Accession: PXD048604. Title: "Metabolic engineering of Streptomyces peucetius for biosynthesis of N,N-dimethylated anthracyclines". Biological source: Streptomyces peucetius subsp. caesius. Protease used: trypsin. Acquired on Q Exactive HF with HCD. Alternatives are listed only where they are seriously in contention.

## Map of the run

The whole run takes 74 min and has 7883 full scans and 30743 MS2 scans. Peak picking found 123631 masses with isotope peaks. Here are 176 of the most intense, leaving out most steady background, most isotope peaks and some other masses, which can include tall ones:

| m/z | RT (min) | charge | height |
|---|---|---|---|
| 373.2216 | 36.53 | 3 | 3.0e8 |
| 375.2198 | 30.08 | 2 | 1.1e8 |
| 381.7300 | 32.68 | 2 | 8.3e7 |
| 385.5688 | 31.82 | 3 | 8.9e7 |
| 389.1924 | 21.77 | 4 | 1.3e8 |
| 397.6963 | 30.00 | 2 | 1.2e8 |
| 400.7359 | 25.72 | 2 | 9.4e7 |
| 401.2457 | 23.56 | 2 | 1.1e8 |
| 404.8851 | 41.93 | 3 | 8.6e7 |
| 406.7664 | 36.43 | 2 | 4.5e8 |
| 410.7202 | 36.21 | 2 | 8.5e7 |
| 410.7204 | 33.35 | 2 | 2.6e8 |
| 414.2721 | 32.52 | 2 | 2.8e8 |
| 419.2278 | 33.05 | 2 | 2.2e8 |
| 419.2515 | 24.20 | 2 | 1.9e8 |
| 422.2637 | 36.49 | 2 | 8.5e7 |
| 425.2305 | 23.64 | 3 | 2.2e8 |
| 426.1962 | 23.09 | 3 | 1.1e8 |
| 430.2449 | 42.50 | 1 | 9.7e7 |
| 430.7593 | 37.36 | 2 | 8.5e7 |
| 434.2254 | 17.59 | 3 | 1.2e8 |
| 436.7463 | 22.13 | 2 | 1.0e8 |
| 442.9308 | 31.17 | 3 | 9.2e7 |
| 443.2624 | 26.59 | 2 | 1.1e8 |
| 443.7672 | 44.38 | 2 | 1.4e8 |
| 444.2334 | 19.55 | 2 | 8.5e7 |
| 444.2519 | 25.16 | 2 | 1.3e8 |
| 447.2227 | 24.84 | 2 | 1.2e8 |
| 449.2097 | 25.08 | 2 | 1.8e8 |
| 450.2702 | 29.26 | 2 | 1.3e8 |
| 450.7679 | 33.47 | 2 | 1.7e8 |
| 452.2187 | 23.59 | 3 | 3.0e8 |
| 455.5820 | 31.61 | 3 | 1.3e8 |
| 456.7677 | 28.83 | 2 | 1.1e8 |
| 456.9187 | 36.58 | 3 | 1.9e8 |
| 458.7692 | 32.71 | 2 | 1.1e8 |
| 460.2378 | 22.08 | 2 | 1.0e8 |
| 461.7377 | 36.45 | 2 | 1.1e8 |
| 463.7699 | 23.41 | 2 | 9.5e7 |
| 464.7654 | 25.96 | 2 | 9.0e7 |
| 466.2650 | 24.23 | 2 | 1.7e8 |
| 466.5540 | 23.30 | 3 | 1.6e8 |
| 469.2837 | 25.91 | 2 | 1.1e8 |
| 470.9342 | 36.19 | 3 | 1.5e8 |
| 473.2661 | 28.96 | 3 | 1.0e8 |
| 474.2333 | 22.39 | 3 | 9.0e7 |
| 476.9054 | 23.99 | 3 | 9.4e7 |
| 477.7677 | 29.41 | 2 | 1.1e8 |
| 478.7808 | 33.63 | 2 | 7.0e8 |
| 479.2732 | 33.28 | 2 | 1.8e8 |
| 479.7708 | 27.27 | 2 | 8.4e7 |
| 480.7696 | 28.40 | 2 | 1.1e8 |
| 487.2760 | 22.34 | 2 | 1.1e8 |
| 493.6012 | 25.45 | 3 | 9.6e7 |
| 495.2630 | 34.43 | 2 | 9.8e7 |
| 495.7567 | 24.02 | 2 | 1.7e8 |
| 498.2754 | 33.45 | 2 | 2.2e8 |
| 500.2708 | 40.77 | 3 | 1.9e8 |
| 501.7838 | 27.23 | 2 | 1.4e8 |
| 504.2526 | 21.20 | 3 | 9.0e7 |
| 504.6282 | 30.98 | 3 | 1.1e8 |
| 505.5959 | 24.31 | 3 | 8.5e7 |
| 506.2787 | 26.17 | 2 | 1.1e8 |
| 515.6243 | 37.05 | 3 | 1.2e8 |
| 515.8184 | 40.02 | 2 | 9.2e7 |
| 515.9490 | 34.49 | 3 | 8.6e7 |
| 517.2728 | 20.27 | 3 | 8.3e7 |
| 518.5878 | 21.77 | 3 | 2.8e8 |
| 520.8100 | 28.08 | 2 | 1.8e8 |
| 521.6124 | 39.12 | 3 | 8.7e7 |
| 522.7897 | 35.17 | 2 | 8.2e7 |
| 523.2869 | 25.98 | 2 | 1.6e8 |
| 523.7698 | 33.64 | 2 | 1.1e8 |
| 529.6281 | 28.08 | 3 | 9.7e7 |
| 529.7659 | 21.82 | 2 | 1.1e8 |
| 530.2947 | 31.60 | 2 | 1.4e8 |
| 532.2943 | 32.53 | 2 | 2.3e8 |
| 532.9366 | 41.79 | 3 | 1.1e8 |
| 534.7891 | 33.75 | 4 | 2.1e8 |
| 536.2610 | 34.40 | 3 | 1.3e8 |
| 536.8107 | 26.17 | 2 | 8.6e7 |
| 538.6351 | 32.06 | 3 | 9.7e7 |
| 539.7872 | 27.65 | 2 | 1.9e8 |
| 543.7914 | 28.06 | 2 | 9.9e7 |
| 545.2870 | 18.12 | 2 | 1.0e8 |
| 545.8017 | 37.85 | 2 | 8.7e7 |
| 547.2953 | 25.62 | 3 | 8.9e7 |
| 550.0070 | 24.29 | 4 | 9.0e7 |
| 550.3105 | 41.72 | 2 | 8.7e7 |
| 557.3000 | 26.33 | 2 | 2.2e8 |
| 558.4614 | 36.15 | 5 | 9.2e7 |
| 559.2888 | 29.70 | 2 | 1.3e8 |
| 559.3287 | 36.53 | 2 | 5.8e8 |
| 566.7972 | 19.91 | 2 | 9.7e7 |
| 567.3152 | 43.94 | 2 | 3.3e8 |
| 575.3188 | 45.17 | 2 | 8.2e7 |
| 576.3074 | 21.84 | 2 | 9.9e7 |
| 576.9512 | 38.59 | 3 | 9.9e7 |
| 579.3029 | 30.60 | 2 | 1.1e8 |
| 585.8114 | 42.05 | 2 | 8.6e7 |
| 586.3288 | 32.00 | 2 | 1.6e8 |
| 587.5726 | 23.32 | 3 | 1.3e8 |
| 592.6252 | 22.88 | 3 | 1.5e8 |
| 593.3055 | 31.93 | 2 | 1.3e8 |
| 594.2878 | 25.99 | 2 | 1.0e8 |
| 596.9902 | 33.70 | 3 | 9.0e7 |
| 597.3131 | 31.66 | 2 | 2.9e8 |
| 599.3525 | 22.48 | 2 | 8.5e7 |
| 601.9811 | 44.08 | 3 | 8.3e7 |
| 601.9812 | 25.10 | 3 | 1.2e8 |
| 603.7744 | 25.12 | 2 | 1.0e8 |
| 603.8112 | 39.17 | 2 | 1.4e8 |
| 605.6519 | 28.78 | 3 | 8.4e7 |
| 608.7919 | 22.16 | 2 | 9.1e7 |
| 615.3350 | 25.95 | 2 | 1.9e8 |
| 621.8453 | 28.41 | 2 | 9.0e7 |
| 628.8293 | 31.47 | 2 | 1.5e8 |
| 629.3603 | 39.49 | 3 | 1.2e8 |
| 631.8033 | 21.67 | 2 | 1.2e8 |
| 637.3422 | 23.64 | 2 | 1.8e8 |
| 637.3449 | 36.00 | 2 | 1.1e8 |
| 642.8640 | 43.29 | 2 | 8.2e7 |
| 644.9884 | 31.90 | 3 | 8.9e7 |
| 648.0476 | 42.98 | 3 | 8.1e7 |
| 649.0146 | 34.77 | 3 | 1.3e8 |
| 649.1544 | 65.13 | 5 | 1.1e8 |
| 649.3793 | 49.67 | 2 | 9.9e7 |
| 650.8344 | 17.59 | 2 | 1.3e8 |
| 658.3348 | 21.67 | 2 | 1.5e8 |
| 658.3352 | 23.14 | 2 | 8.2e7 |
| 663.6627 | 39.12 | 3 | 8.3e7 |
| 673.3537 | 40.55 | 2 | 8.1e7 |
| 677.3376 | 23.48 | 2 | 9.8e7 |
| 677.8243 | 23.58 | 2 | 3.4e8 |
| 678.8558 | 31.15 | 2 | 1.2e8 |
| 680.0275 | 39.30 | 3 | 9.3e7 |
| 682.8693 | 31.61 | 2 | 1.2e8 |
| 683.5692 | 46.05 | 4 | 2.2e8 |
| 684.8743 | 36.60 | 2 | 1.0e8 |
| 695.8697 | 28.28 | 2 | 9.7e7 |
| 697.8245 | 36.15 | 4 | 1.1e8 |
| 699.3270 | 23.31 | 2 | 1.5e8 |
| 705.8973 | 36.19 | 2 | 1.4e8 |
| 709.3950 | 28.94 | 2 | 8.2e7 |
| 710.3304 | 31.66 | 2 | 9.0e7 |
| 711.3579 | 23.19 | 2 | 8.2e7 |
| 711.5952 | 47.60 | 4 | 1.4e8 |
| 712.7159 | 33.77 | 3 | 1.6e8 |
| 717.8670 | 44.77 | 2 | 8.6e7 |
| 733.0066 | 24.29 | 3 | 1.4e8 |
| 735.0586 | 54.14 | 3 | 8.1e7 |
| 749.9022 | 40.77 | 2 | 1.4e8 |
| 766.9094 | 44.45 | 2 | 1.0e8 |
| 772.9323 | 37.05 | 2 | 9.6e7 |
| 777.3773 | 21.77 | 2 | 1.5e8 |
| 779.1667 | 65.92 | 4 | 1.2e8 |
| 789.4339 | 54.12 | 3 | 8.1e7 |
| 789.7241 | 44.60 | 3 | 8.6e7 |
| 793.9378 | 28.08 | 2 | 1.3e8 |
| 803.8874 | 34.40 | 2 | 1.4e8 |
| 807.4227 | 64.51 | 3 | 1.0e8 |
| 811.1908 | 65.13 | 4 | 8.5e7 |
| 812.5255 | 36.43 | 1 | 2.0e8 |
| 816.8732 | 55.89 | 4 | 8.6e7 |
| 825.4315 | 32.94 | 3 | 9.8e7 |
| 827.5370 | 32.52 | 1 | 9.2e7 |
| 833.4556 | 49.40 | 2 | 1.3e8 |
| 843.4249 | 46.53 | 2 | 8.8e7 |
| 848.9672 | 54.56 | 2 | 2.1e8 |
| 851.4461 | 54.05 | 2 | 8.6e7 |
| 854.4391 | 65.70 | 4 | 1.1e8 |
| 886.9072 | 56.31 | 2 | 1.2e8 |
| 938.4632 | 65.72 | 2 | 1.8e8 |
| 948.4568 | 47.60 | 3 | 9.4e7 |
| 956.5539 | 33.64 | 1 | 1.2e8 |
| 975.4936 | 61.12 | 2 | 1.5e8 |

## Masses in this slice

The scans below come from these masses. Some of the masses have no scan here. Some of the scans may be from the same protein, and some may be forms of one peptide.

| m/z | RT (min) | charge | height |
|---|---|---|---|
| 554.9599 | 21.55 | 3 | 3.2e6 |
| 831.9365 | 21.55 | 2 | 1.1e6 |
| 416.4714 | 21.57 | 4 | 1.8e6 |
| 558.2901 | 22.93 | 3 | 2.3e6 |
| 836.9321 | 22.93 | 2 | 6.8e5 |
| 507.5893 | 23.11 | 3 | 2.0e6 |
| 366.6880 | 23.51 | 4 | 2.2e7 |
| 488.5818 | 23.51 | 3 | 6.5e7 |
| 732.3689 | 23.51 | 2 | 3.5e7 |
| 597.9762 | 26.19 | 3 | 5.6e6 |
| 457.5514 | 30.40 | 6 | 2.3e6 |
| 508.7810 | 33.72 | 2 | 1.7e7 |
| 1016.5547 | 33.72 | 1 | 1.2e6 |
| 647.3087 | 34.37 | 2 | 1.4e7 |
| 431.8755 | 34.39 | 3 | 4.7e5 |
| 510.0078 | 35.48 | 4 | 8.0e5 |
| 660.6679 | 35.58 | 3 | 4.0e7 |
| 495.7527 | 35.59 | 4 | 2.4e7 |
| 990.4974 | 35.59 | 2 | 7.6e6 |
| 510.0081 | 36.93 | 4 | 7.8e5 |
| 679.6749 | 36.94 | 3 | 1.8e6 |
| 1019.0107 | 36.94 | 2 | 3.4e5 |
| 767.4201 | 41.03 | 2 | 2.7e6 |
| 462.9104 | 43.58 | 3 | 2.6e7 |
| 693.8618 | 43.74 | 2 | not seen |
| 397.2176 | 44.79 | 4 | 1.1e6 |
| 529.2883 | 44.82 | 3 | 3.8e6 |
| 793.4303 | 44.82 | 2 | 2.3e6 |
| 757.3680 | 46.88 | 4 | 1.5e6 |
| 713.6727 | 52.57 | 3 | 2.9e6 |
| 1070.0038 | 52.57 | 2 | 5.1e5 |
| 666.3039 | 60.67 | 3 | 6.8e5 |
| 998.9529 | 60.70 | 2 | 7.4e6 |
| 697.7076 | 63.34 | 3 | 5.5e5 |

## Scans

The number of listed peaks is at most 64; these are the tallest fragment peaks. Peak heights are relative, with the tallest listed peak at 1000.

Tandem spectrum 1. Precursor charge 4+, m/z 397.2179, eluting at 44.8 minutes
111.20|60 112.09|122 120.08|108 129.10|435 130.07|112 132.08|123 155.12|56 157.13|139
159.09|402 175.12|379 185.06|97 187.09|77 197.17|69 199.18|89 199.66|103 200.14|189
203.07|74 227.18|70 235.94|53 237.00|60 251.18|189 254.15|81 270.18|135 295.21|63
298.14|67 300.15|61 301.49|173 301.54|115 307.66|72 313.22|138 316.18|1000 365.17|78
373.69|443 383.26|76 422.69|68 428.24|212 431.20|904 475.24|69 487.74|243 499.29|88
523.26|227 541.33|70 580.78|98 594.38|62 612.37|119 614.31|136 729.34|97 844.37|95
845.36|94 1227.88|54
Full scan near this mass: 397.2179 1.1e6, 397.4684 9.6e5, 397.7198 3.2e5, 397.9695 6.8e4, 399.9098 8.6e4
Assignments: 316.18: y4++; 431.20: y6++; 373.69: y5++; 159.09: immonium W; 175.12: y1; 487.74: y7++; 523.26: y8++; 428.24: y3-NH3; 200.14: b2; 313.22: b3; 614.31: y4-NH3; 112.09: immonium R-NH3; 612.37: b6; 580.78: y9++; 729.34: y5-NH3; 844.37: y6-NH3; 199.18: int IL-CO; 365.17: y5-NH3++; 307.66: y4-NH3++; 227.18: int IL; 541.33: b5; 422.69: y6-NH3++; 295.21: b3-H2O; 300.15: int LDA
Putative peptide: AKILDAIDDWNRR (high, 99%)
Protein: YbjN domain-containing protein (OGH68_19580, A0ABY6I9Q7)

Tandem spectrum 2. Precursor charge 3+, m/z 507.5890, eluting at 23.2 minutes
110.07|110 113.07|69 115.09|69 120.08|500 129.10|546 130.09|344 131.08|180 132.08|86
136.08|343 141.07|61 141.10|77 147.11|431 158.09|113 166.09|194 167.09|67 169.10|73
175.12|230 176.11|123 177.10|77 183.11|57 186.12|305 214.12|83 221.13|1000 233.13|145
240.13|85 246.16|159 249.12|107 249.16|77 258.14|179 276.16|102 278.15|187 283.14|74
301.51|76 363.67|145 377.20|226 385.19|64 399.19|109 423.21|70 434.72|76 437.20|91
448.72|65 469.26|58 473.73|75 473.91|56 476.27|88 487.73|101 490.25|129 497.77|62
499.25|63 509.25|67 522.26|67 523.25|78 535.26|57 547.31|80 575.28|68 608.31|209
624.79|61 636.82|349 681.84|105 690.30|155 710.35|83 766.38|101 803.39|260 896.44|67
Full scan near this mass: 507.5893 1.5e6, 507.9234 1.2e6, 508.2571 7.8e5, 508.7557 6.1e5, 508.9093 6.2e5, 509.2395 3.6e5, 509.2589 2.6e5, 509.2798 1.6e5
Assignments: 221.13: a2; 129.10: y1-H2O; 120.08: immonium F; 147.11: y1; 636.82: y10++; 130.09: y1-NH3; 136.08: immonium Y; 377.20: y3; 258.14: y2-H2O; 110.07: immonium H; 249.12: b2; 276.16: y2; 487.73: b7++; 476.27: y4; 710.35: y11++; 547.31: y5; 523.25: b8++; 497.77: y8++; 473.91: y11+++
Putative peptide: TFYDRPH[+57.0215]AVTEK (low, 55%); alternatively [+57.0215]-TFYDRPHAVTEK (very low, 10%); alternatively TFYD[+57.0215]RPHAVTEK (very low, 5%)
Too few site-determining ions to place the modification firmly.
Protein: YbjN domain-containing protein (OGH68_19580, A0ABY6I9Q7), if the peptide is right

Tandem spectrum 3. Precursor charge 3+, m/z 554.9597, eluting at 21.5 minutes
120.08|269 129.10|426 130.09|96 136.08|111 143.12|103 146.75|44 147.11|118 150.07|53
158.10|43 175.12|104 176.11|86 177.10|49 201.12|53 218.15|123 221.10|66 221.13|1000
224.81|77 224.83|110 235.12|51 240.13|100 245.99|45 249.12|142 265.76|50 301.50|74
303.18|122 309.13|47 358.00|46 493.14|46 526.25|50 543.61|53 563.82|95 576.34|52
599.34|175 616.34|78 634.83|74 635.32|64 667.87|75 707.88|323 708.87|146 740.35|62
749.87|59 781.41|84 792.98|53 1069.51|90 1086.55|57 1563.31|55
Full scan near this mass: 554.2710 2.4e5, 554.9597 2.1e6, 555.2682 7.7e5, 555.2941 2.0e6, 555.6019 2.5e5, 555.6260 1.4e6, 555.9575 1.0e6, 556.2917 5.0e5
Assignments: 221.13: a2; 129.10: y1-H2O; 707.88: y12++; 120.08: immonium F; 249.12: b2; 218.15: y2; 147.11: y1; 136.08: immonium Y; 130.09: y1-NH3; 1069.51: b9-H2O; 781.41: y13++; 749.87: b13-H2O++; 201.12: y2-NH3; 576.34: y5
Putative peptide: TFYDRPHAVTEKAK (fairly high, 90%)
Protein: YbjN domain-containing protein (OGH68_19580, A0ABY6I9Q7)

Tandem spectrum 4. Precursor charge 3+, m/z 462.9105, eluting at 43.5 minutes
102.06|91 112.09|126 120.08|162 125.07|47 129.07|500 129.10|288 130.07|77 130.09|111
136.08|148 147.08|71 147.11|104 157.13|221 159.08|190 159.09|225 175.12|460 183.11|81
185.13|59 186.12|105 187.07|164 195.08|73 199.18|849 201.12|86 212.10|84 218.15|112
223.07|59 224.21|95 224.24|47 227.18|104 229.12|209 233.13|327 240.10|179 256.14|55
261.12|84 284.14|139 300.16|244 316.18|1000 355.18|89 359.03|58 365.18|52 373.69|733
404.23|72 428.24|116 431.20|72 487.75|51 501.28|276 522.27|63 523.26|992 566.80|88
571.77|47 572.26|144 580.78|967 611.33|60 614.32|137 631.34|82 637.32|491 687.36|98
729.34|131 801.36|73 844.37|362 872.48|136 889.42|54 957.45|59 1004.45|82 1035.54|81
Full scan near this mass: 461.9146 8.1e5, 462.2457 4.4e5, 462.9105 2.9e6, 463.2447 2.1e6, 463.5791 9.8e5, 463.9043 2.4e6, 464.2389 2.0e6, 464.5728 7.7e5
Compared with scan 1, the neutral mass is about 199.13 Da lighter. The peaks in common include that scan's y1, y4++, y5++, y6++, y7++, y8++ and y9++.
Assignments: 316.18: y4++; 523.26: y8++; 580.78: y9++; 199.18: a2; 373.69: y5++; 637.32: y10++; 175.12: y1; 844.37: y6-NH3; 300.16: int LDA; 159.09: immonium W; 157.13: int AI-CO; 229.12: int LD; 159.08: int DA-CO; 187.07: int DA; 572.26: y9-NH3++; 614.32: y4-NH3; 729.34: y5-NH3; 112.09: immonium R-NH3; 428.24: y3-NH3; 227.18: b2; 201.12: int LD-CO; 631.34: y4; 431.20: y6++; 185.13: int AI; 957.45: y7-NH3; 365.18: y5-NH3++; 487.75: y7++; 571.77: y9-H2O++
Putative peptide: ILDAIDDWNRR (high, 99%)
Protein: YbjN domain-containing protein (OGH68_19580, A0ABY6I9Q7)
Probable co-eluting peptide: EQPYGKWPWAK, charge 3, m/z 463.90; its peaks: 147.11: y1; 218.15: y2; 404.23: y3; 501.28: y4; 687.36: y5; 872.48: y7; 889.42: b7; 1035.54: y8

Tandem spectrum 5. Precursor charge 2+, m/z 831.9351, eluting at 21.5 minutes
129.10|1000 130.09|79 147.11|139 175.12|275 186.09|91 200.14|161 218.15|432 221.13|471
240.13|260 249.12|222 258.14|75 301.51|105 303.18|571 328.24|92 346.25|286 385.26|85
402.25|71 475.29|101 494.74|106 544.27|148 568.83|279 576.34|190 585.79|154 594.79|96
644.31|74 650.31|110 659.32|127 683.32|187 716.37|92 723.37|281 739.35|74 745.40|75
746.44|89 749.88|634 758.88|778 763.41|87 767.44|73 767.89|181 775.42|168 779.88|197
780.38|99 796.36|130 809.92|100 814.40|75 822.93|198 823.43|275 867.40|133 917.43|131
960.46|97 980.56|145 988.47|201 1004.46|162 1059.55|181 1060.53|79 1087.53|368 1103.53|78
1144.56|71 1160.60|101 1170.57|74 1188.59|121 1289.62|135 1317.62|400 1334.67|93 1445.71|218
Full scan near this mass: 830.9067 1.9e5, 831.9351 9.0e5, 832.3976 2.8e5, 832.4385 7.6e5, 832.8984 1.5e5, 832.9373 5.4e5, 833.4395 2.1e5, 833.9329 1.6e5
Same neutral mass as scan 3, in a different charge state and at about the same time. Recurring here: that scan's b2, y1, y2 and y5.
Assignments: 129.10: y1-H2O; 758.88: b13++; 749.88: b13-H2O++; 221.13: a2; 218.15: y2; 1317.62: b11; 1087.53: b9; 346.25: y3; 723.37: b12++; 568.83: y10++; 823.43: parent-NH3++; 240.13: int EK-H2O; 249.12: b2; 1445.71: b12; 988.47: b8; 822.93: parent-H2O++; 576.34: y5; 683.32: b5; 200.14: y2-H2O; 585.79: b10-H2O++; 544.27: b9++; 980.56: y9; 147.11: y1; 1289.62: a11; 917.43: b7; 659.32: b11++; 1188.59: b10; 650.31: b11-H2O++; 494.74: b8++; 475.29: y4; 780.38: b6; 594.79: b10++; 328.24: y3-H2O; 746.44: y7; 130.09: y1-NH3; 258.14: int EK; 1170.57: b10-H2O
Putative peptide: TFYDRPHAVTEKAK (high, 99%)
Protein: YbjN domain-containing protein (OGH68_19580, A0ABY6I9Q7)

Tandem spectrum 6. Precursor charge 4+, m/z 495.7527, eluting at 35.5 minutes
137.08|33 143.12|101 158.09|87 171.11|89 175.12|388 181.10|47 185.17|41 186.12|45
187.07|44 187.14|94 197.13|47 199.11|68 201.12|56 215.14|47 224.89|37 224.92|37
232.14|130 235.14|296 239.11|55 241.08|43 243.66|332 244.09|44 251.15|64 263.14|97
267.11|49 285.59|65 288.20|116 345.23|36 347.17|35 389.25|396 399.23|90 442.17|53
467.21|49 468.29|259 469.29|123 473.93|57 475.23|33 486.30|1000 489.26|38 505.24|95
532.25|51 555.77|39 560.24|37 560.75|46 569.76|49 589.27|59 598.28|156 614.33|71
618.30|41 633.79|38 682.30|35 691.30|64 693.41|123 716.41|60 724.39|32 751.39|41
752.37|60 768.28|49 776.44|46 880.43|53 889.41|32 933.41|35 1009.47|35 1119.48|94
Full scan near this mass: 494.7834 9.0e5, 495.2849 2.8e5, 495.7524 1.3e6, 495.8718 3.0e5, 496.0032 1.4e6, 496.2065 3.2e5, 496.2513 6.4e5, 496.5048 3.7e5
Assignments: 486.30: y4; 389.25: y3; 175.12: y1; 243.66: y4++; 235.14: a2; 468.29: y4-H2O; 598.28: b10++; 288.20: y2; 263.14: b2; 505.24: b8++; 187.14: int TI-CO; 171.11: int PT-CO; 158.09: y1-NH3; 614.33: b5; 199.11: int PT; 691.30: b12++; 251.15: int HL; 589.27: b10-H2O++; 239.11: int TH; 880.43: b7; 267.11: int HE; 569.76: b9++; 181.10: int PT-H2O; 197.13: int TI-H2O; 215.14: int TI; 186.12: y3-H2O++; 187.07: int EG; 244.09: int GAD; 751.39: b6; 633.79: b11++; 489.26: int THLH; 1009.47: b8; 682.30: b12-H2O++
Putative peptide: VYTHLHEEEGADLPTIR (high, 99%)
Protein: YbjN domain-containing protein (OGH68_19580, A0ABY6I9Q7)

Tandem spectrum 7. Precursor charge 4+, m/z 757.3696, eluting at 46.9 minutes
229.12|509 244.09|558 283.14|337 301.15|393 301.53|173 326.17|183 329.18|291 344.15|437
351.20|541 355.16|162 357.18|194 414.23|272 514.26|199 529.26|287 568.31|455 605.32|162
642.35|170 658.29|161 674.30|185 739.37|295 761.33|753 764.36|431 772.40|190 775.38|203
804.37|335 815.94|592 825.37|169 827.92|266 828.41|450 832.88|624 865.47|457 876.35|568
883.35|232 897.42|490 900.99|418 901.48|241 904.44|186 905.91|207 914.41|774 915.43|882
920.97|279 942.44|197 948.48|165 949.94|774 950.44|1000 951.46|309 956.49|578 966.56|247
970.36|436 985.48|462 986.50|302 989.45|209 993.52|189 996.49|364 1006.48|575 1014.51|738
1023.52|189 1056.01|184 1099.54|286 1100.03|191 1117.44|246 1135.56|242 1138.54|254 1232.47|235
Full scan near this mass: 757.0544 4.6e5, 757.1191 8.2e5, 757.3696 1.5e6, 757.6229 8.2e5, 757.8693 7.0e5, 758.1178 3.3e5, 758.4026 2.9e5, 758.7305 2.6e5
Assignments: 950.44: y16++ isotope; 915.43: b9; 914.41: y15++; 949.94: y16++; 761.33: y6; 1014.51: b10; 832.88: y14++; 1006.48: y17++; 876.35: y7; 351.20: y3; 229.12: int DI; 897.42: b9-H2O; 828.41: b8; 344.15: int DID; 301.15: b3; 996.49: b10-H2O; 283.14: b3-H2O; 804.37: y13++; 739.37: b7-H2O; 529.26: b5; 1099.54: y19++; 414.23: b4; 989.45: y8; 905.91: y15-NH3++; 514.26: y4; 674.30: y5; 1056.01: y18++; 642.35: b6
Putative peptide: GKDIDLDASVIAYGPNRNHLDSC[+57.0215]YFGK selected as M+1 (high, 99%)

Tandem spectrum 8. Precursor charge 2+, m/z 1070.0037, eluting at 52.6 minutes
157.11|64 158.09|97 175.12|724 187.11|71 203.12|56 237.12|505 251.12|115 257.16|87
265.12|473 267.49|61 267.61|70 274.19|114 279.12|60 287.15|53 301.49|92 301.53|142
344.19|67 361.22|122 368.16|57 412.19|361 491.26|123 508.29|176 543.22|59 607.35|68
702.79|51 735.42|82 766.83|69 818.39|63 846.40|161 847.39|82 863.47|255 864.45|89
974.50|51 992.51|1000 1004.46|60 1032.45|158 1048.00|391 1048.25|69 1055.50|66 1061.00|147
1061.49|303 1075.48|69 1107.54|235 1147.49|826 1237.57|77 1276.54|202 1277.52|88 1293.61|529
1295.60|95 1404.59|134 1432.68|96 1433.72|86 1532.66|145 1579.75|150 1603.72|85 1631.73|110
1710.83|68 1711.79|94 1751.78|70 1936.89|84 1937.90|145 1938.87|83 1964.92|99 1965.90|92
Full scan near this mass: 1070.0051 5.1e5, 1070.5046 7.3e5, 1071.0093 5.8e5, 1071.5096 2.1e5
Assignments: 992.51: y8; 1147.49: b9; 175.12: y1; 1293.61: y11; 237.12: a2; 265.12: b2; 412.19: b3; 1061.49: parent-NH3++; 863.47: y7; 1107.54: y9; 1276.54: b10; 508.29: y4; 846.40: b6; 1032.45: b8; 1579.75: y13-NH3; 1061.00: parent-H2O++; 1532.66: b12; 1937.90: a16 isotope; 1404.59: b11; 491.26: y4-NH3; 361.22: y3; 251.12: int FM-CO; 274.19: y2; 1631.73: b13; 1964.92: b16; 158.09: y1-NH3; 1432.68: y12-NH3; 257.16: y2-NH3; 1603.72: a13; 1936.89: a16; 735.42: y6; 187.11: int SV; 766.83: b12++; 607.35: y5; 344.19: y3-NH3; 157.11: y1-H2O; 1004.46: a8; 279.12: int FM; 543.22: b4; 702.79: b11++; 974.50: y8-H2O
Putative peptide: TYFMFRGEN[+0.9840]EQQVFSVR (high, 99%)
Protein: YbjN domain-containing protein (OGH68_19580, A0ABY6I9Q7)

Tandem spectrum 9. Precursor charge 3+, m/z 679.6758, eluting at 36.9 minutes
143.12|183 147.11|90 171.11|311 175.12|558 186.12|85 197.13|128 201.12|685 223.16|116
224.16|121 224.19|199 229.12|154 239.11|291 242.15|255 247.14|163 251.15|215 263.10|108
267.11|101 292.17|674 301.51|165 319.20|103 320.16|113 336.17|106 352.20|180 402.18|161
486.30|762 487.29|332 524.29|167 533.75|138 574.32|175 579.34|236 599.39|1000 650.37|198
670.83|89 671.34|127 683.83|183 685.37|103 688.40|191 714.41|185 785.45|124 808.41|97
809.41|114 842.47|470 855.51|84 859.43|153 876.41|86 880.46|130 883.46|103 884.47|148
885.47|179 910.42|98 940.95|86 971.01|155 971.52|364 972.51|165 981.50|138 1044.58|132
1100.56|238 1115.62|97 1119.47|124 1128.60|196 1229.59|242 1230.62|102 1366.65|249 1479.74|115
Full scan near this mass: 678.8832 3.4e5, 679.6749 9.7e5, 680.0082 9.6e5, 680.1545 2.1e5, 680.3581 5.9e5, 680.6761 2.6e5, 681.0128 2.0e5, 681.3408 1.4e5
Compared with scan 6, this peptide measures about 57.02 Da heavier. The peaks in common include scan 6's y1 and y4. Moved by the same mass, divided by the ion's charge: scan 6's b2 to 320.16, b6 to 808.41, b8++ to 533.75.
Assignments: 599.39: y5; 486.30: y4; 201.12: int DL-CO; 292.17: a2; 175.12: y1; 842.47: y8; 971.52: y9; 239.11: int TH; 1366.65: y12; 1229.59: y11; 1100.56: y10; 251.15: int HL; 714.41: y6; 683.83: y12++; 352.20: int THL; 402.18: int YTH; 229.12: int DL; 859.43: y15++; 533.75: b8++; 785.45: y7; 223.16: int HL-CO; 1479.74: y13; 320.16: b2; 267.11: int HE; 808.41: b6; 940.95: y16++; 186.12: y3-H2O++
Putative peptide: [+57.0215]-VYTHLHEEEGADLPTIR (fairly high, 85%)
Protein: YbjN domain-containing protein (OGH68_19580, A0ABY6I9Q7)

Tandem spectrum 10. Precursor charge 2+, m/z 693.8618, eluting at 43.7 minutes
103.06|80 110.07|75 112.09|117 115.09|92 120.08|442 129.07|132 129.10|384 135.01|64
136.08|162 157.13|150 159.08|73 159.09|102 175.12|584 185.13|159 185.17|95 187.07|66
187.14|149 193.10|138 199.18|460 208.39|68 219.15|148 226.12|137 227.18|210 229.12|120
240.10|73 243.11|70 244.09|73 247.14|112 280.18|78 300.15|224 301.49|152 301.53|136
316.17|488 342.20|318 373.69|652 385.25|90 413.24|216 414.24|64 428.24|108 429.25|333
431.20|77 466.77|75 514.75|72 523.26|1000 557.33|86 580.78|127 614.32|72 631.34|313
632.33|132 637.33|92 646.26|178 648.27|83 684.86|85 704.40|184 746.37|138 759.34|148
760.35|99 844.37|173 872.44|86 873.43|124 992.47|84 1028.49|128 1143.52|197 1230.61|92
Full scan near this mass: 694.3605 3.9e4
The same neutral mass as scan 4, in a different charge state and at about the same time. Shared peaks include scan 4's b2, y1, y4, y5++, y6++, y8++ and y9++.
Assignments: 523.26: y8++; 373.69: y5++; 175.12: y1; 199.18: a2; 342.20: b3; 631.34: y4; 300.15: int LDA; 413.24: b4; 227.18: b2; 1143.52: y9-NH3; 844.37: y6-NH3; 185.13: int AI; 157.13: int AI-CO; 746.37: y5; 1028.49: y8-NH3; 580.78: y9++; 229.12: int LD; 112.09: immonium R-NH3; 428.24: y3-NH3; 159.09: immonium W; 385.25: a4; 684.86: parent-H2O++; 431.20: y6++; 159.08: int DA-CO; 514.75: y8-NH3++; 614.32: y4-NH3; 187.07: int DA
Putative peptide: ILDAIDDWNRR (high, 99%)
Protein: YbjN domain-containing protein (OGH68_19580, A0ABY6I9Q7)

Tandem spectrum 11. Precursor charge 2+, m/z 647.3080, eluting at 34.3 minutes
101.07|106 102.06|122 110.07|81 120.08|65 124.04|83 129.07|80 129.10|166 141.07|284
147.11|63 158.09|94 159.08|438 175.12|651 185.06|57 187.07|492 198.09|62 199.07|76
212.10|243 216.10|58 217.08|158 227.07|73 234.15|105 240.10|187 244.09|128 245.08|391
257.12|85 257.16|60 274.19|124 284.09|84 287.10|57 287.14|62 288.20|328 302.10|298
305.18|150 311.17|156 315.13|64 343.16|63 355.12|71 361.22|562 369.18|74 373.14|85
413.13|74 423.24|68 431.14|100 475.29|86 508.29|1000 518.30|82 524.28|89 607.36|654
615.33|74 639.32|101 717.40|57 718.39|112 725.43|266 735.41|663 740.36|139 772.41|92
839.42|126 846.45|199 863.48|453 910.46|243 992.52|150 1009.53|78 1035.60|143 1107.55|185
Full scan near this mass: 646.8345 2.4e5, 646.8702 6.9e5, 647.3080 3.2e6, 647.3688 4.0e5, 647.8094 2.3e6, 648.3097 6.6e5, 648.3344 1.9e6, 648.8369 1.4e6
Relative to scan 8, the neutral mass is about 845.39 Da lighter. Recurring here: that scan's y2, y3, y4, y5, y6, y7, y8 and y9. Moved by the same mass: that scan's b9 to 302.10 (b3 here), b10 to 431.14 (b4 here).
Assignments: 508.29: y4; 735.41: y6; 607.36: y5; 175.12: y1; 361.22: y3; 187.07: b2; 863.48: y7; 159.08: a2; 245.08: int EN[+0.9840]; 302.10: b3; 846.45: y7-NH3; 1107.55: y9; 217.08: int EN[+0.9840]-CO; 992.52: y8; 274.19: y2; 102.06: immonium E; 718.39: y6-NH3; 101.07: immonium Q; 431.14: b4; 158.09: y1-NH3; 373.14: int N[+0.9840]EQ; 257.12: int QQ; 284.09: b3-H2O; 413.13: b4-H2O; 227.07: int EN[+0.9840]-H2O; 355.12: int N[+0.9840]EQ-H2O; 423.24: y7-H2O++; 120.08: immonium F; 257.16: y2-NH3; 717.40: y6-H2O
Putative peptide: GEN[+0.9840]EQQVFSVR (high, 99%)
Protein: YbjN domain-containing protein (OGH68_19580, A0ABY6I9Q7)

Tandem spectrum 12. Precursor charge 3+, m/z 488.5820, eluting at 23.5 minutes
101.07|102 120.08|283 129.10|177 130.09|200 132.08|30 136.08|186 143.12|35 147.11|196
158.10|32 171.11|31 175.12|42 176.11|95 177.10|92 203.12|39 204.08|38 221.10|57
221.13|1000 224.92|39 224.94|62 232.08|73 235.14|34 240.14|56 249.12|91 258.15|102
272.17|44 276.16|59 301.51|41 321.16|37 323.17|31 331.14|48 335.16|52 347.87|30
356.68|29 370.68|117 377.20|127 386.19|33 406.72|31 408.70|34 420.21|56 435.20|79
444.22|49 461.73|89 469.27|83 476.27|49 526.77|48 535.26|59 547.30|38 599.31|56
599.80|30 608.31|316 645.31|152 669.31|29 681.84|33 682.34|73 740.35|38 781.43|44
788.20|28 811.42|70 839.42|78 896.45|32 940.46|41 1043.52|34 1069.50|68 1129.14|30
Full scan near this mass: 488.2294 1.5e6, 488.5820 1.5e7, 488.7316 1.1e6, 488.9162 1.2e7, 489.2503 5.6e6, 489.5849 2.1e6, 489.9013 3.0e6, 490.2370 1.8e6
Relative to scan 5, the neutral mass is about 199.13 Da lighter. The peaks in common include that scan's b2 and y1. Moved by the same mass, divided by the ion's charge: that scan's y4 to 276.16 (y2 here), y5 to 377.20 (y3 here), y7 to 547.30 (y5 here), y9 to 781.43 (y7 here), y10++ to 469.27 (y8++ here).
Assignments: 221.13: a2; 608.31: y10++; 120.08: immonium F; 130.09: y1-NH3; 147.11: y1; 136.08: immonium Y; 129.10: y1-H2O; 377.20: y3; 258.15: y2-H2O; 249.12: b2; 469.27: y8++; 435.20: int YDR; 276.16: y2; 535.26: b9-H2O++; 599.31: y10-H2O++; 476.27: y4; 526.77: y9++; 781.43: y7; 547.30: y5; 143.12: int AV-CO; 681.84: y11++; 171.11: int AV; 599.80: y10-NH3++
Putative peptide: TFYDRPHAVTEK (high, 99%)
Protein: YbjN domain-containing protein (OGH68_19580, A0ABY6I9Q7)

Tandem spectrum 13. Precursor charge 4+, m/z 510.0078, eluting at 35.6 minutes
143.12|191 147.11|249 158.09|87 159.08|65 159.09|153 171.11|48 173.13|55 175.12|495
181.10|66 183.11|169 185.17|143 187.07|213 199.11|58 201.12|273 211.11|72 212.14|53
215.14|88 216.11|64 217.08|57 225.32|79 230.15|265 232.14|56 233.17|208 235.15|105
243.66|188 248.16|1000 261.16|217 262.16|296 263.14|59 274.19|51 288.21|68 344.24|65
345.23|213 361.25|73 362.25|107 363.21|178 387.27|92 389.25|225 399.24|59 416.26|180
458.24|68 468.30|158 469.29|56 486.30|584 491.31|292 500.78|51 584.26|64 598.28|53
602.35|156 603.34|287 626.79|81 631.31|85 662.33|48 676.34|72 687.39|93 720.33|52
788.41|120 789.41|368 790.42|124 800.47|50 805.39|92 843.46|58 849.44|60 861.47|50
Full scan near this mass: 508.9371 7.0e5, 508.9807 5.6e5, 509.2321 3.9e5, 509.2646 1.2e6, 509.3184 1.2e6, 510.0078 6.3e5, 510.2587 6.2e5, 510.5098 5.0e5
Assignments: 486.30: y4; 175.12: y1; 389.25: y3; 243.66: y4++; 468.30: y4-H2O; 235.15: y4-NH3++; 158.09: y1-NH3; 626.79: b10++; 288.21: y2; 598.28: b9++
Putative peptide: [+57.0215]-VYTHLHEEEGADLPTIR (very low, 20%); alternatively VYTHLH[+57.0215]EEEGADLPTIR (very low, 5%); alternatively VYTH[+57.0215]LHEEEGADLPTIR (very low, 5%)
Too few site-determining ions to place the modification firmly.
Protein: YbjN domain-containing protein (OGH68_19580, A0ABY6I9Q7), if the peptide is right

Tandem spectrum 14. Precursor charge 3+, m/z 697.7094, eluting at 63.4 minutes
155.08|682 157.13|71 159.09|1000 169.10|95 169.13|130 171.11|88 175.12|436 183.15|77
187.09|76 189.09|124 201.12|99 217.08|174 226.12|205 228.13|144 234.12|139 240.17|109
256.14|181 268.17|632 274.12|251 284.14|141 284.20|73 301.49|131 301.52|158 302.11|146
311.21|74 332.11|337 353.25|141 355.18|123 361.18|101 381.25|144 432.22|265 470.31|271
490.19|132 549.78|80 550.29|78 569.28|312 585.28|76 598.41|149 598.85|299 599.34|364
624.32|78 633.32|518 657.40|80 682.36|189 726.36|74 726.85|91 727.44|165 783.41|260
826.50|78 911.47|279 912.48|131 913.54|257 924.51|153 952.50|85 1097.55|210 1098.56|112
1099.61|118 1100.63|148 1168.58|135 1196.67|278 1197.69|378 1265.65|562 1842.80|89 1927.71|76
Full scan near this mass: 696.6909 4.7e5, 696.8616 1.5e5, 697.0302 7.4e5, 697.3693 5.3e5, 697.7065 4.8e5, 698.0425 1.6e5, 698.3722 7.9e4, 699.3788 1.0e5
Assignments: 159.09: immonium W; 155.08: int PG; 268.17: b3; 1265.65: y11; 633.32: y11++; 175.12: y1; 569.28: y5; 911.47: y8; 432.22: y4; 783.41: y7; 274.12: int SW; 1097.55: y9; 226.12: int APG; 682.36: y6; 256.14: int WP-CO; 381.25: int PGLL; 284.14: int WP; 1168.58: y10; 355.18: int WPA; 240.17: a3; 361.18: y3; 201.12: int LS; 169.10: int AP; 171.11: b2; 624.32: y11-H2O++; 726.36: y12++; 284.20: int GLL
Putative peptide: VAPGLLSWPAWQTLHAADR selected as M+2 (high, 99%)
Protein: Nucleoside triphosphate pyrophosphohydrolase (OGH68_14275, A0ABY6I6B1)

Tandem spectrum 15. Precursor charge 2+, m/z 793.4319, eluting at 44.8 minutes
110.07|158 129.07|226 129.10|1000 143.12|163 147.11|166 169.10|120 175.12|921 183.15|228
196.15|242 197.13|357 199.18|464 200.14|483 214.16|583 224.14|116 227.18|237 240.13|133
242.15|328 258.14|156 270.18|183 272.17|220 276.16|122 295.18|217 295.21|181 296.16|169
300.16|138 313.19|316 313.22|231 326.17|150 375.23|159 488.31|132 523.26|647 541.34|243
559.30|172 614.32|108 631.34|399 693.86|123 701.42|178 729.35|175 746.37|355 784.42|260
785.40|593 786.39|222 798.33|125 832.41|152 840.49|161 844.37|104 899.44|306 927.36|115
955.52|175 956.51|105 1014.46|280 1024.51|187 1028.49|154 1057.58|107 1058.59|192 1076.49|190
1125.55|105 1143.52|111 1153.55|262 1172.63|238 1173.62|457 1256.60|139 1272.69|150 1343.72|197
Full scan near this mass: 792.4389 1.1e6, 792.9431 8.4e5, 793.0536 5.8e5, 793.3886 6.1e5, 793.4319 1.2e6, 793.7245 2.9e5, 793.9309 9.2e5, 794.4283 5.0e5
Same neutral mass as scan 1, at another charge and at about the same time. Recurring here: scan 1's b2, b3, b5, y1 and y8++.
Assignments: 175.12: y1; 523.26: y8++; 200.14: b2; 631.34: y4; 746.37: y5; 784.42: parent-H2O++; 541.34: b5; 313.22: b3; 295.21: b3-H2O; 955.52: b9; 729.35: y5-NH3; 840.49: b8; 1028.49: y8-NH3; 1256.60: y10-NH3; 300.16: int LDA; 693.86: y11++; 1143.52: y9-NH3; 614.32: y4-NH3; 844.37: y6-NH3
Putative peptide: AKILDAIDDWNRR (high, 99%)
Protein: YbjN domain-containing protein (OGH68_19580, A0ABY6I9Q7)
Probable co-eluting peptide: ILAGARPDDDEPIDNPETWPR, charge 3, m/z 793.06; its peaks: 227.18: b2; 272.17: y2; 559.30: y4; 899.44: y7; 1014.46: y8; 1024.51: b10; 1153.55: b11

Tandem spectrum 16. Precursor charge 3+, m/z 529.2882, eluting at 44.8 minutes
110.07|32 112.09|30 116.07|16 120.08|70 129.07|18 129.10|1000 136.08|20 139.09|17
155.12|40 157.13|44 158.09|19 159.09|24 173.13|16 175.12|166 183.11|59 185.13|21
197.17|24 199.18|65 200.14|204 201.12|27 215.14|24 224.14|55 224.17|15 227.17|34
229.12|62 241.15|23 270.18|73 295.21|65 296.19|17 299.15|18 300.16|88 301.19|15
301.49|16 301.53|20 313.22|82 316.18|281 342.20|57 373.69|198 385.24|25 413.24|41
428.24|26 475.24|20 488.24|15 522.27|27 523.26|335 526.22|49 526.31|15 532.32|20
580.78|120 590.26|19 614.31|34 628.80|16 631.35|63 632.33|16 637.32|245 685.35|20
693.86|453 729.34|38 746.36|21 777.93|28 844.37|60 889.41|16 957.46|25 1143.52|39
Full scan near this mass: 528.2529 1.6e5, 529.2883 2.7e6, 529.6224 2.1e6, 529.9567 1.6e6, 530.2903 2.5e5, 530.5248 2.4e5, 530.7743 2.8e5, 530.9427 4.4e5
The same neutral mass as scan 1, in a different charge state and at about the same time. Recurring here: scan 1's b2, b3, y1, y4++, y5++, y8++ and y9++.
Assignments: 693.86: y11++; 523.26: y8++; 316.18: y4++; 637.32: y10++; 200.14: b2; 373.69: y5++; 175.12: y1; 580.78: y9++; 300.16: int LDA; 313.22: b3; 199.18: int IL-CO; 295.21: b3-H2O; 631.35: y4; 229.12: int LD; 844.37: y6-NH3; 183.11: b2-NH3; 342.20: int ILD; 157.13: int AI-CO; 413.24: int ILDA; 1143.52: y9-NH3; 729.34: y5-NH3; 614.31: y4-NH3; 227.17: int IL; 112.09: immonium R-NH3; 201.12: int LD-CO; 428.24: y3-NH3; 957.46: y7-NH3; 159.09: immonium W; 185.13: int AI; 746.36: y5; 685.35: y11-NH3++; 158.09: y1-NH3; 296.19: b3-NH3; 628.80: y10-NH3++
Putative peptide: AKILDAIDDWNRR (high, 99%)
Protein: YbjN domain-containing protein (OGH68_19580, A0ABY6I9Q7)

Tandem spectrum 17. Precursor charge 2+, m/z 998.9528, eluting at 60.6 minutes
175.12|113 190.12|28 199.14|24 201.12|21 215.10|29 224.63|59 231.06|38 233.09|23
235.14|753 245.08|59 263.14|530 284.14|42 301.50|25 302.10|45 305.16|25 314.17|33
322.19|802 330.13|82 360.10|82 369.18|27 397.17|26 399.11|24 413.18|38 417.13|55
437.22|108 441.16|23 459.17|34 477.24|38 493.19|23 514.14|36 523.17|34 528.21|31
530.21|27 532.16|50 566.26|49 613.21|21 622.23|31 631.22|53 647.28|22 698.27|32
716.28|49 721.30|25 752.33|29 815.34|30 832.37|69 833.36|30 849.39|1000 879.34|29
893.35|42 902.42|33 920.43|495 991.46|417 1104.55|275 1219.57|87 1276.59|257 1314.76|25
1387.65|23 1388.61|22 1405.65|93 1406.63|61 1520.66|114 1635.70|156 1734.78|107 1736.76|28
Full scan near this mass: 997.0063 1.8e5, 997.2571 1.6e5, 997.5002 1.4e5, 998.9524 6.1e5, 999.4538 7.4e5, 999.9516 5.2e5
Assignments: 849.39: y6; 322.19: y2; 235.14: a2; 263.14: b2; 920.43: y7; 991.46: y8; 1104.55: y9; 1276.59: y11; 1635.70: y14; 1520.66: y13; 175.12: y1; 437.22: y3; 1405.65: y12; 1219.57: y10; 330.13: int VDD; 360.10: int DDE; 832.37: y6-NH3; 245.08: int DE; 417.13: int DDEG; 566.26: y4; 302.10: int DEG; 893.35: b8; 284.14: int PW; 231.06: int DD; 477.24: b4; 413.18: int PWE; 459.17: int VDDE; 314.17: int VVD; 902.42: y7-H2O; 528.21: int PWED; 752.33: y5; 215.10: int VD; 305.16: y2-NH3; 721.30: b6; 199.14: int VV; 1388.61: y12-NH3
Putative peptide: YVVDDEGDLAAPWEDFR (high, 99%)
Protein: YbjN domain-containing protein (OGH68_19580, A0ABY6I9Q7)

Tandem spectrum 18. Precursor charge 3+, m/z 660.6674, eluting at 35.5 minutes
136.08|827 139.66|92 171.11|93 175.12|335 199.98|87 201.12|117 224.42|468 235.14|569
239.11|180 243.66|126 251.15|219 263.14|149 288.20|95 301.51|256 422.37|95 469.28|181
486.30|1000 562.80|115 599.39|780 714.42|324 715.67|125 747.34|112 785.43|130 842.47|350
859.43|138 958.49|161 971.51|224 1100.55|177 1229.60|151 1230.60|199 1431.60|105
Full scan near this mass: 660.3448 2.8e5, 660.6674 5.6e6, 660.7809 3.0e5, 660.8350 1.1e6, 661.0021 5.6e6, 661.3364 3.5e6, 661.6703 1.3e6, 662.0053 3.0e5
Same neutral mass as scan 6, in a different charge state and at about the same time. The peaks in common include scan 6's b2, y1, y2, y4 and y4++.
Assignments: 486.30: y4; 136.08: immonium Y; 599.39: y5; 235.14: a2; 842.47: y8; 175.12: y1; 714.42: y6; 971.51: y9; 251.15: int HL; 1230.60: y11 isotope; 469.28: y4-NH3; 239.11: int TH; 1100.55: y10; 1229.60: y11; 263.14: b2; 859.43: y15++; 243.66: y4++; 288.20: y2
Putative peptide: VYTHLHEEEGADLPTIR (high, 99%)
Protein: YbjN domain-containing protein (OGH68_19580, A0ABY6I9Q7)

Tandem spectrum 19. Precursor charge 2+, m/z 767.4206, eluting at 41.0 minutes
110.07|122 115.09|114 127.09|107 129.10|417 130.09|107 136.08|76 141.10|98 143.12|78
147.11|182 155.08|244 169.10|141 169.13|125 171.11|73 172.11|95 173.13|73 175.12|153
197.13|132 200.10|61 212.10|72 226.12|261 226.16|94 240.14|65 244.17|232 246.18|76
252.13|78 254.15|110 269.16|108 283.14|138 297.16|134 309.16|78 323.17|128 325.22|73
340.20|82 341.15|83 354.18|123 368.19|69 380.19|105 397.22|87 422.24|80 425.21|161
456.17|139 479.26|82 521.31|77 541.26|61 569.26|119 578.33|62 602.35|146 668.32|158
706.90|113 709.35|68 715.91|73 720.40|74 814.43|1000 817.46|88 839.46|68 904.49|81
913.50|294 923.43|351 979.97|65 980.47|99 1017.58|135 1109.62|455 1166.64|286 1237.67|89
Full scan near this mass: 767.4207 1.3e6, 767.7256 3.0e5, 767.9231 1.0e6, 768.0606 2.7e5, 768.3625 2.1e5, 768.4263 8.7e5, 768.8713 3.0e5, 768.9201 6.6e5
Assignments: 814.43: y7; 1109.62: y10; 129.10: y1-H2O; 913.50: y8; 1166.64: y11; 226.12: int AGP; 147.11: y1; 425.21: b6; 668.32: int PDQDLV; 602.35: y5; 456.17: int PDQD; 283.14: int GPAG; 297.16: b4; 323.17: int PAGP; 569.26: int PDQDL; 115.09: a2; 254.15: int GPV; 269.16: a4; 130.09: y1-NH3; 172.11: a3; 1237.67: y12; 817.46: b10; 397.22: a6; 341.15: int PDQ; 340.20: a5; 422.24: int PAGPV; 521.31: int PAGPVV; 246.18: y2; 720.40: b9; 368.19: b5; 200.10: b3
Putative peptide: AAGPAGPVVPDQDLVK (high, 99%)
Protein: YbjN domain-containing protein (OGH68_19580, A0ABY6I9Q7)

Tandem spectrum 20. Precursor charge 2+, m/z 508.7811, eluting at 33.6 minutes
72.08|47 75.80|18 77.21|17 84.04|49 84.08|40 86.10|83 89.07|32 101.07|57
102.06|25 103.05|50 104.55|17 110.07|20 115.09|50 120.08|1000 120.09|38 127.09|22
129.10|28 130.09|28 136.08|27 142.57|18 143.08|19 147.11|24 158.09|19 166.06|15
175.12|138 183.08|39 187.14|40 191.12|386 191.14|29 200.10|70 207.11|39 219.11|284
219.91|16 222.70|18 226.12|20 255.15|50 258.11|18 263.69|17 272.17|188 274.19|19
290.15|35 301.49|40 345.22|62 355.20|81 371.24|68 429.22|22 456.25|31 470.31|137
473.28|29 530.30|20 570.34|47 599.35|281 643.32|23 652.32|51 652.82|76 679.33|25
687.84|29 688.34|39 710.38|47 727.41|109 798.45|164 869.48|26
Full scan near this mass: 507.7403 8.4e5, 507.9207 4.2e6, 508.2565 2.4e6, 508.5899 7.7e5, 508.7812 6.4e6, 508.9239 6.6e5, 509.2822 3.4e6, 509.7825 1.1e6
Assignments: 120.08: immonium F; 191.12: a2; 219.11: b2; 599.35: y5; 272.17: y2; 798.45: y7; 175.12: y1; 470.31: y4; 727.41: y6; 355.20: y6-H2O++; 200.10: int AQ; 371.24: y3; 101.07: immonium Q; 115.09: int AA-CO; 255.15: y2-NH3; 84.04: immonium E-H2O; 72.08: immonium V; 710.38: y6-NH3; 290.15: b3; 869.48: y8; 102.06: immonium E; 143.08: int AA; 158.09: y1-NH3; 258.11: int QE
Putative peptide: FAAQEVVPR (high, 99%)

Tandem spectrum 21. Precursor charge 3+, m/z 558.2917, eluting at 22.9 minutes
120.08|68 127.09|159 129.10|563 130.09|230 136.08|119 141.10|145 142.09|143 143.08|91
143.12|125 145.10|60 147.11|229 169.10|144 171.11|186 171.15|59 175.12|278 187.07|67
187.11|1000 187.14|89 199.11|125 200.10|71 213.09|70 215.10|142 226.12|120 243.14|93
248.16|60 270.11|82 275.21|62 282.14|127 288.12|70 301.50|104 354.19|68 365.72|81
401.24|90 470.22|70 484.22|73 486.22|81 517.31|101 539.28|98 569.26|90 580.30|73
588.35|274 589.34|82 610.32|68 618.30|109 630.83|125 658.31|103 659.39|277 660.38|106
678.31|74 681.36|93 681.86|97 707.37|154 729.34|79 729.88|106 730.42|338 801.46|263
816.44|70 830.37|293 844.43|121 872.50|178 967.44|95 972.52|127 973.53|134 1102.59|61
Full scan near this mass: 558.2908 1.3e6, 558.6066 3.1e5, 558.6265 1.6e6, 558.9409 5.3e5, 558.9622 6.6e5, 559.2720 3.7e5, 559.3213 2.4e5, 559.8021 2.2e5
Assignments: 187.11: a2; 129.10: y1-H2O; 730.42: y7; 659.39: y6; 588.35: y5; 801.46: y8; 130.09: y1-NH3; 147.11: y1; 171.11: int PT-CO; 872.50: y9; 215.10: b2; 973.53: y10; 630.83: y13++; 199.11: int PT; 729.88: y15++; 517.31: y4; 681.86: y14++ isotope; 243.14: int NK; 681.36: y14++; 143.08: int AA; 401.24: y8++; 270.11: int TGE-H2O; 365.72: y7++; 580.30: y12++; 200.10: int AQ; 288.12: int TGE; 187.07: int GE; 275.21: y2; 1102.59: y11
Putative peptide: DVPTTGETAAAAAQNKK (high, 99%)

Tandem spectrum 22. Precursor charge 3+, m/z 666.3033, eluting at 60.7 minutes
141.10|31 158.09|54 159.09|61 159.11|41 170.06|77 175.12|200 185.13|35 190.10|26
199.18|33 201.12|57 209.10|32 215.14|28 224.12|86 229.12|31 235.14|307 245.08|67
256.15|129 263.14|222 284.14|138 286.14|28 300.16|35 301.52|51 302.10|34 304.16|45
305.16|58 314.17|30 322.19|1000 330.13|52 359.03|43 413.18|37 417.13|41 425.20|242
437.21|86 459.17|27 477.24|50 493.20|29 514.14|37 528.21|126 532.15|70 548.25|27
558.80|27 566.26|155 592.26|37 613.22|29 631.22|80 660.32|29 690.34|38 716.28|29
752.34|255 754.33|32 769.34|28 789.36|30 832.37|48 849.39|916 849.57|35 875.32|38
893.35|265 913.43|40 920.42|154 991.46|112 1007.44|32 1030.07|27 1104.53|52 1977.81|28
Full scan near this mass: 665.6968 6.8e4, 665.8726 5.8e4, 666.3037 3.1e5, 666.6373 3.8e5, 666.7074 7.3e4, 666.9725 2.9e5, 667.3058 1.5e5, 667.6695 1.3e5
Same neutral mass as scan 17, in a different charge state and at about the same time. Shared peaks include that scan's y1, y2, y3, y4, y5, y6, y7 and y8.
Assignments: 322.19: y2; 849.39: y6; 235.14: a2; 893.35: b8; 752.34: y5; 425.20: y6++; 263.14: b2; 175.12: y1; 566.26: y4; 920.42: y7; 284.14: int PW; 256.15: int PW-CO; 991.46: y8; 437.21: y3; 245.08: int DE; 159.09: immonium W; 305.16: y2-NH3; 201.12: int DL-CO; 158.09: y1-NH3; 330.13: int VDD; 477.24: b4; 417.13: int DDEG; 413.18: int PWE; 592.26: b5; 185.13: int LA; 300.16: int DLA; 302.10: int DEG; 229.12: int DL; 314.17: int VVD; 459.17: int VDDE
Putative peptide: YVVDDEGDLAAPWEDFR (high, 99%)
Protein: YbjN domain-containing protein (OGH68_19580, A0ABY6I9Q7)

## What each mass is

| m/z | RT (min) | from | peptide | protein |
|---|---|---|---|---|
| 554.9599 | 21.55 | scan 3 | TFYDRPHAVTEKAK | YbjN domain-containing protein (A0ABY6I9Q7) |
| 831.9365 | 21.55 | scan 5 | TFYDRPHAVTEKAK | YbjN domain-containing protein (A0ABY6I9Q7) |
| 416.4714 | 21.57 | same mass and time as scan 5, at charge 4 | TFYDRPHAVTEKAK | YbjN domain-containing protein (A0ABY6I9Q7) |
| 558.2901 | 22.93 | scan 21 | DVPTTGETAAAAAQNKK | - |
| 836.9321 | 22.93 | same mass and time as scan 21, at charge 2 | DVPTTGETAAAAAQNKK | - |
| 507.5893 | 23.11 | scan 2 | TFYDRPH[+57.0215]AVTEK (uncertain) | YbjN domain-containing protein (A0ABY6I9Q7), if the peptide is right |
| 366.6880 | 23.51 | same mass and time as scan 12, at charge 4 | TFYDRPHAVTEK | YbjN domain-containing protein (A0ABY6I9Q7) |
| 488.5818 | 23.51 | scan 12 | TFYDRPHAVTEK | YbjN domain-containing protein (A0ABY6I9Q7) |
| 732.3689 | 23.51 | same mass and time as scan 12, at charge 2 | TFYDRPHAVTEK | YbjN domain-containing protein (A0ABY6I9Q7) |
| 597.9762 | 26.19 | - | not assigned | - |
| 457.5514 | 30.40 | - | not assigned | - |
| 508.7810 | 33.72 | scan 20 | FAAQEVVPR | - |
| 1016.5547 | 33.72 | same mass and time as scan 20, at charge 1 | FAAQEVVPR | - |
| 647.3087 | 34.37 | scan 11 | GEN[+0.9840]EQQVFSVR | YbjN domain-containing protein (A0ABY6I9Q7) |
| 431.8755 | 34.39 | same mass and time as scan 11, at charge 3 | GEN[+0.9840]EQQVFSVR | YbjN domain-containing protein (A0ABY6I9Q7) |
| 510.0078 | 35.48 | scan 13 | [+57.0215]-VYTHLHEEEGADLPTIR (only a guess) | YbjN domain-containing protein (A0ABY6I9Q7), if the peptide is right |
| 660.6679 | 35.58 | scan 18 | VYTHLHEEEGADLPTIR | YbjN domain-containing protein (A0ABY6I9Q7) |
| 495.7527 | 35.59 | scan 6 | VYTHLHEEEGADLPTIR | YbjN domain-containing protein (A0ABY6I9Q7) |
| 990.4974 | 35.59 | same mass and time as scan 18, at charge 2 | VYTHLHEEEGADLPTIR | YbjN domain-containing protein (A0ABY6I9Q7) |
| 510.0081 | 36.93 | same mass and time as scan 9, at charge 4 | [+57.0215]-VYTHLHEEEGADLPTIR | YbjN domain-containing protein (A0ABY6I9Q7) |
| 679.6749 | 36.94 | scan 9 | [+57.0215]-VYTHLHEEEGADLPTIR | YbjN domain-containing protein (A0ABY6I9Q7) |
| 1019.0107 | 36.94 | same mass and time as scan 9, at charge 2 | [+57.0215]-VYTHLHEEEGADLPTIR | YbjN domain-containing protein (A0ABY6I9Q7) |
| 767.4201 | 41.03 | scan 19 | AAGPAGPVVPDQDLVK | YbjN domain-containing protein (A0ABY6I9Q7) |
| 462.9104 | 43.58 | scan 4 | ILDAIDDWNRR | YbjN domain-containing protein (A0ABY6I9Q7) |
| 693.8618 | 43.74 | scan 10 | ILDAIDDWNRR | YbjN domain-containing protein (A0ABY6I9Q7) |
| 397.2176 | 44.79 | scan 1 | AKILDAIDDWNRR | YbjN domain-containing protein (A0ABY6I9Q7) |
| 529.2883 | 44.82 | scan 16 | AKILDAIDDWNRR | YbjN domain-containing protein (A0ABY6I9Q7) |
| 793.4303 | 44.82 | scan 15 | AKILDAIDDWNRR | YbjN domain-containing protein (A0ABY6I9Q7) |
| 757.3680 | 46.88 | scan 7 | GKDIDLDASVIAYGPNRNHLDSC[+57.0215]YFGK selected as M+1 | - |
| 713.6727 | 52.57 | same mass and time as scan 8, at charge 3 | TYFMFRGEN[+0.9840]EQQVFSVR | YbjN domain-containing protein (A0ABY6I9Q7) |
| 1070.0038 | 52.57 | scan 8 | TYFMFRGEN[+0.9840]EQQVFSVR | YbjN domain-containing protein (A0ABY6I9Q7) |
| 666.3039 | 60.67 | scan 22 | YVVDDEGDLAAPWEDFR | YbjN domain-containing protein (A0ABY6I9Q7) |
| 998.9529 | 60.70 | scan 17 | YVVDDEGDLAAPWEDFR | YbjN domain-containing protein (A0ABY6I9Q7) |
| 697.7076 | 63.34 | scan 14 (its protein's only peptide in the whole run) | VAPGLLSWPAWQTLHAADR selected as M+2 | Nucleoside triphosphate pyrophosphohydrolase (A0ABY6I6B1) (rests on one peptide) |

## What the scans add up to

- Scans 1, 3, 4, 5, 6, 8, 9, 10, 11, 12, 15, 16, 17, 18, 19 and 22: 9 peptides of YbjN domain-containing protein (OGH68_19580, A0ABY6I9Q7). These scans cover residues 20-35, 45-103 and 109-125 of its 179 residues. Scans 2 and 13 may belong here too.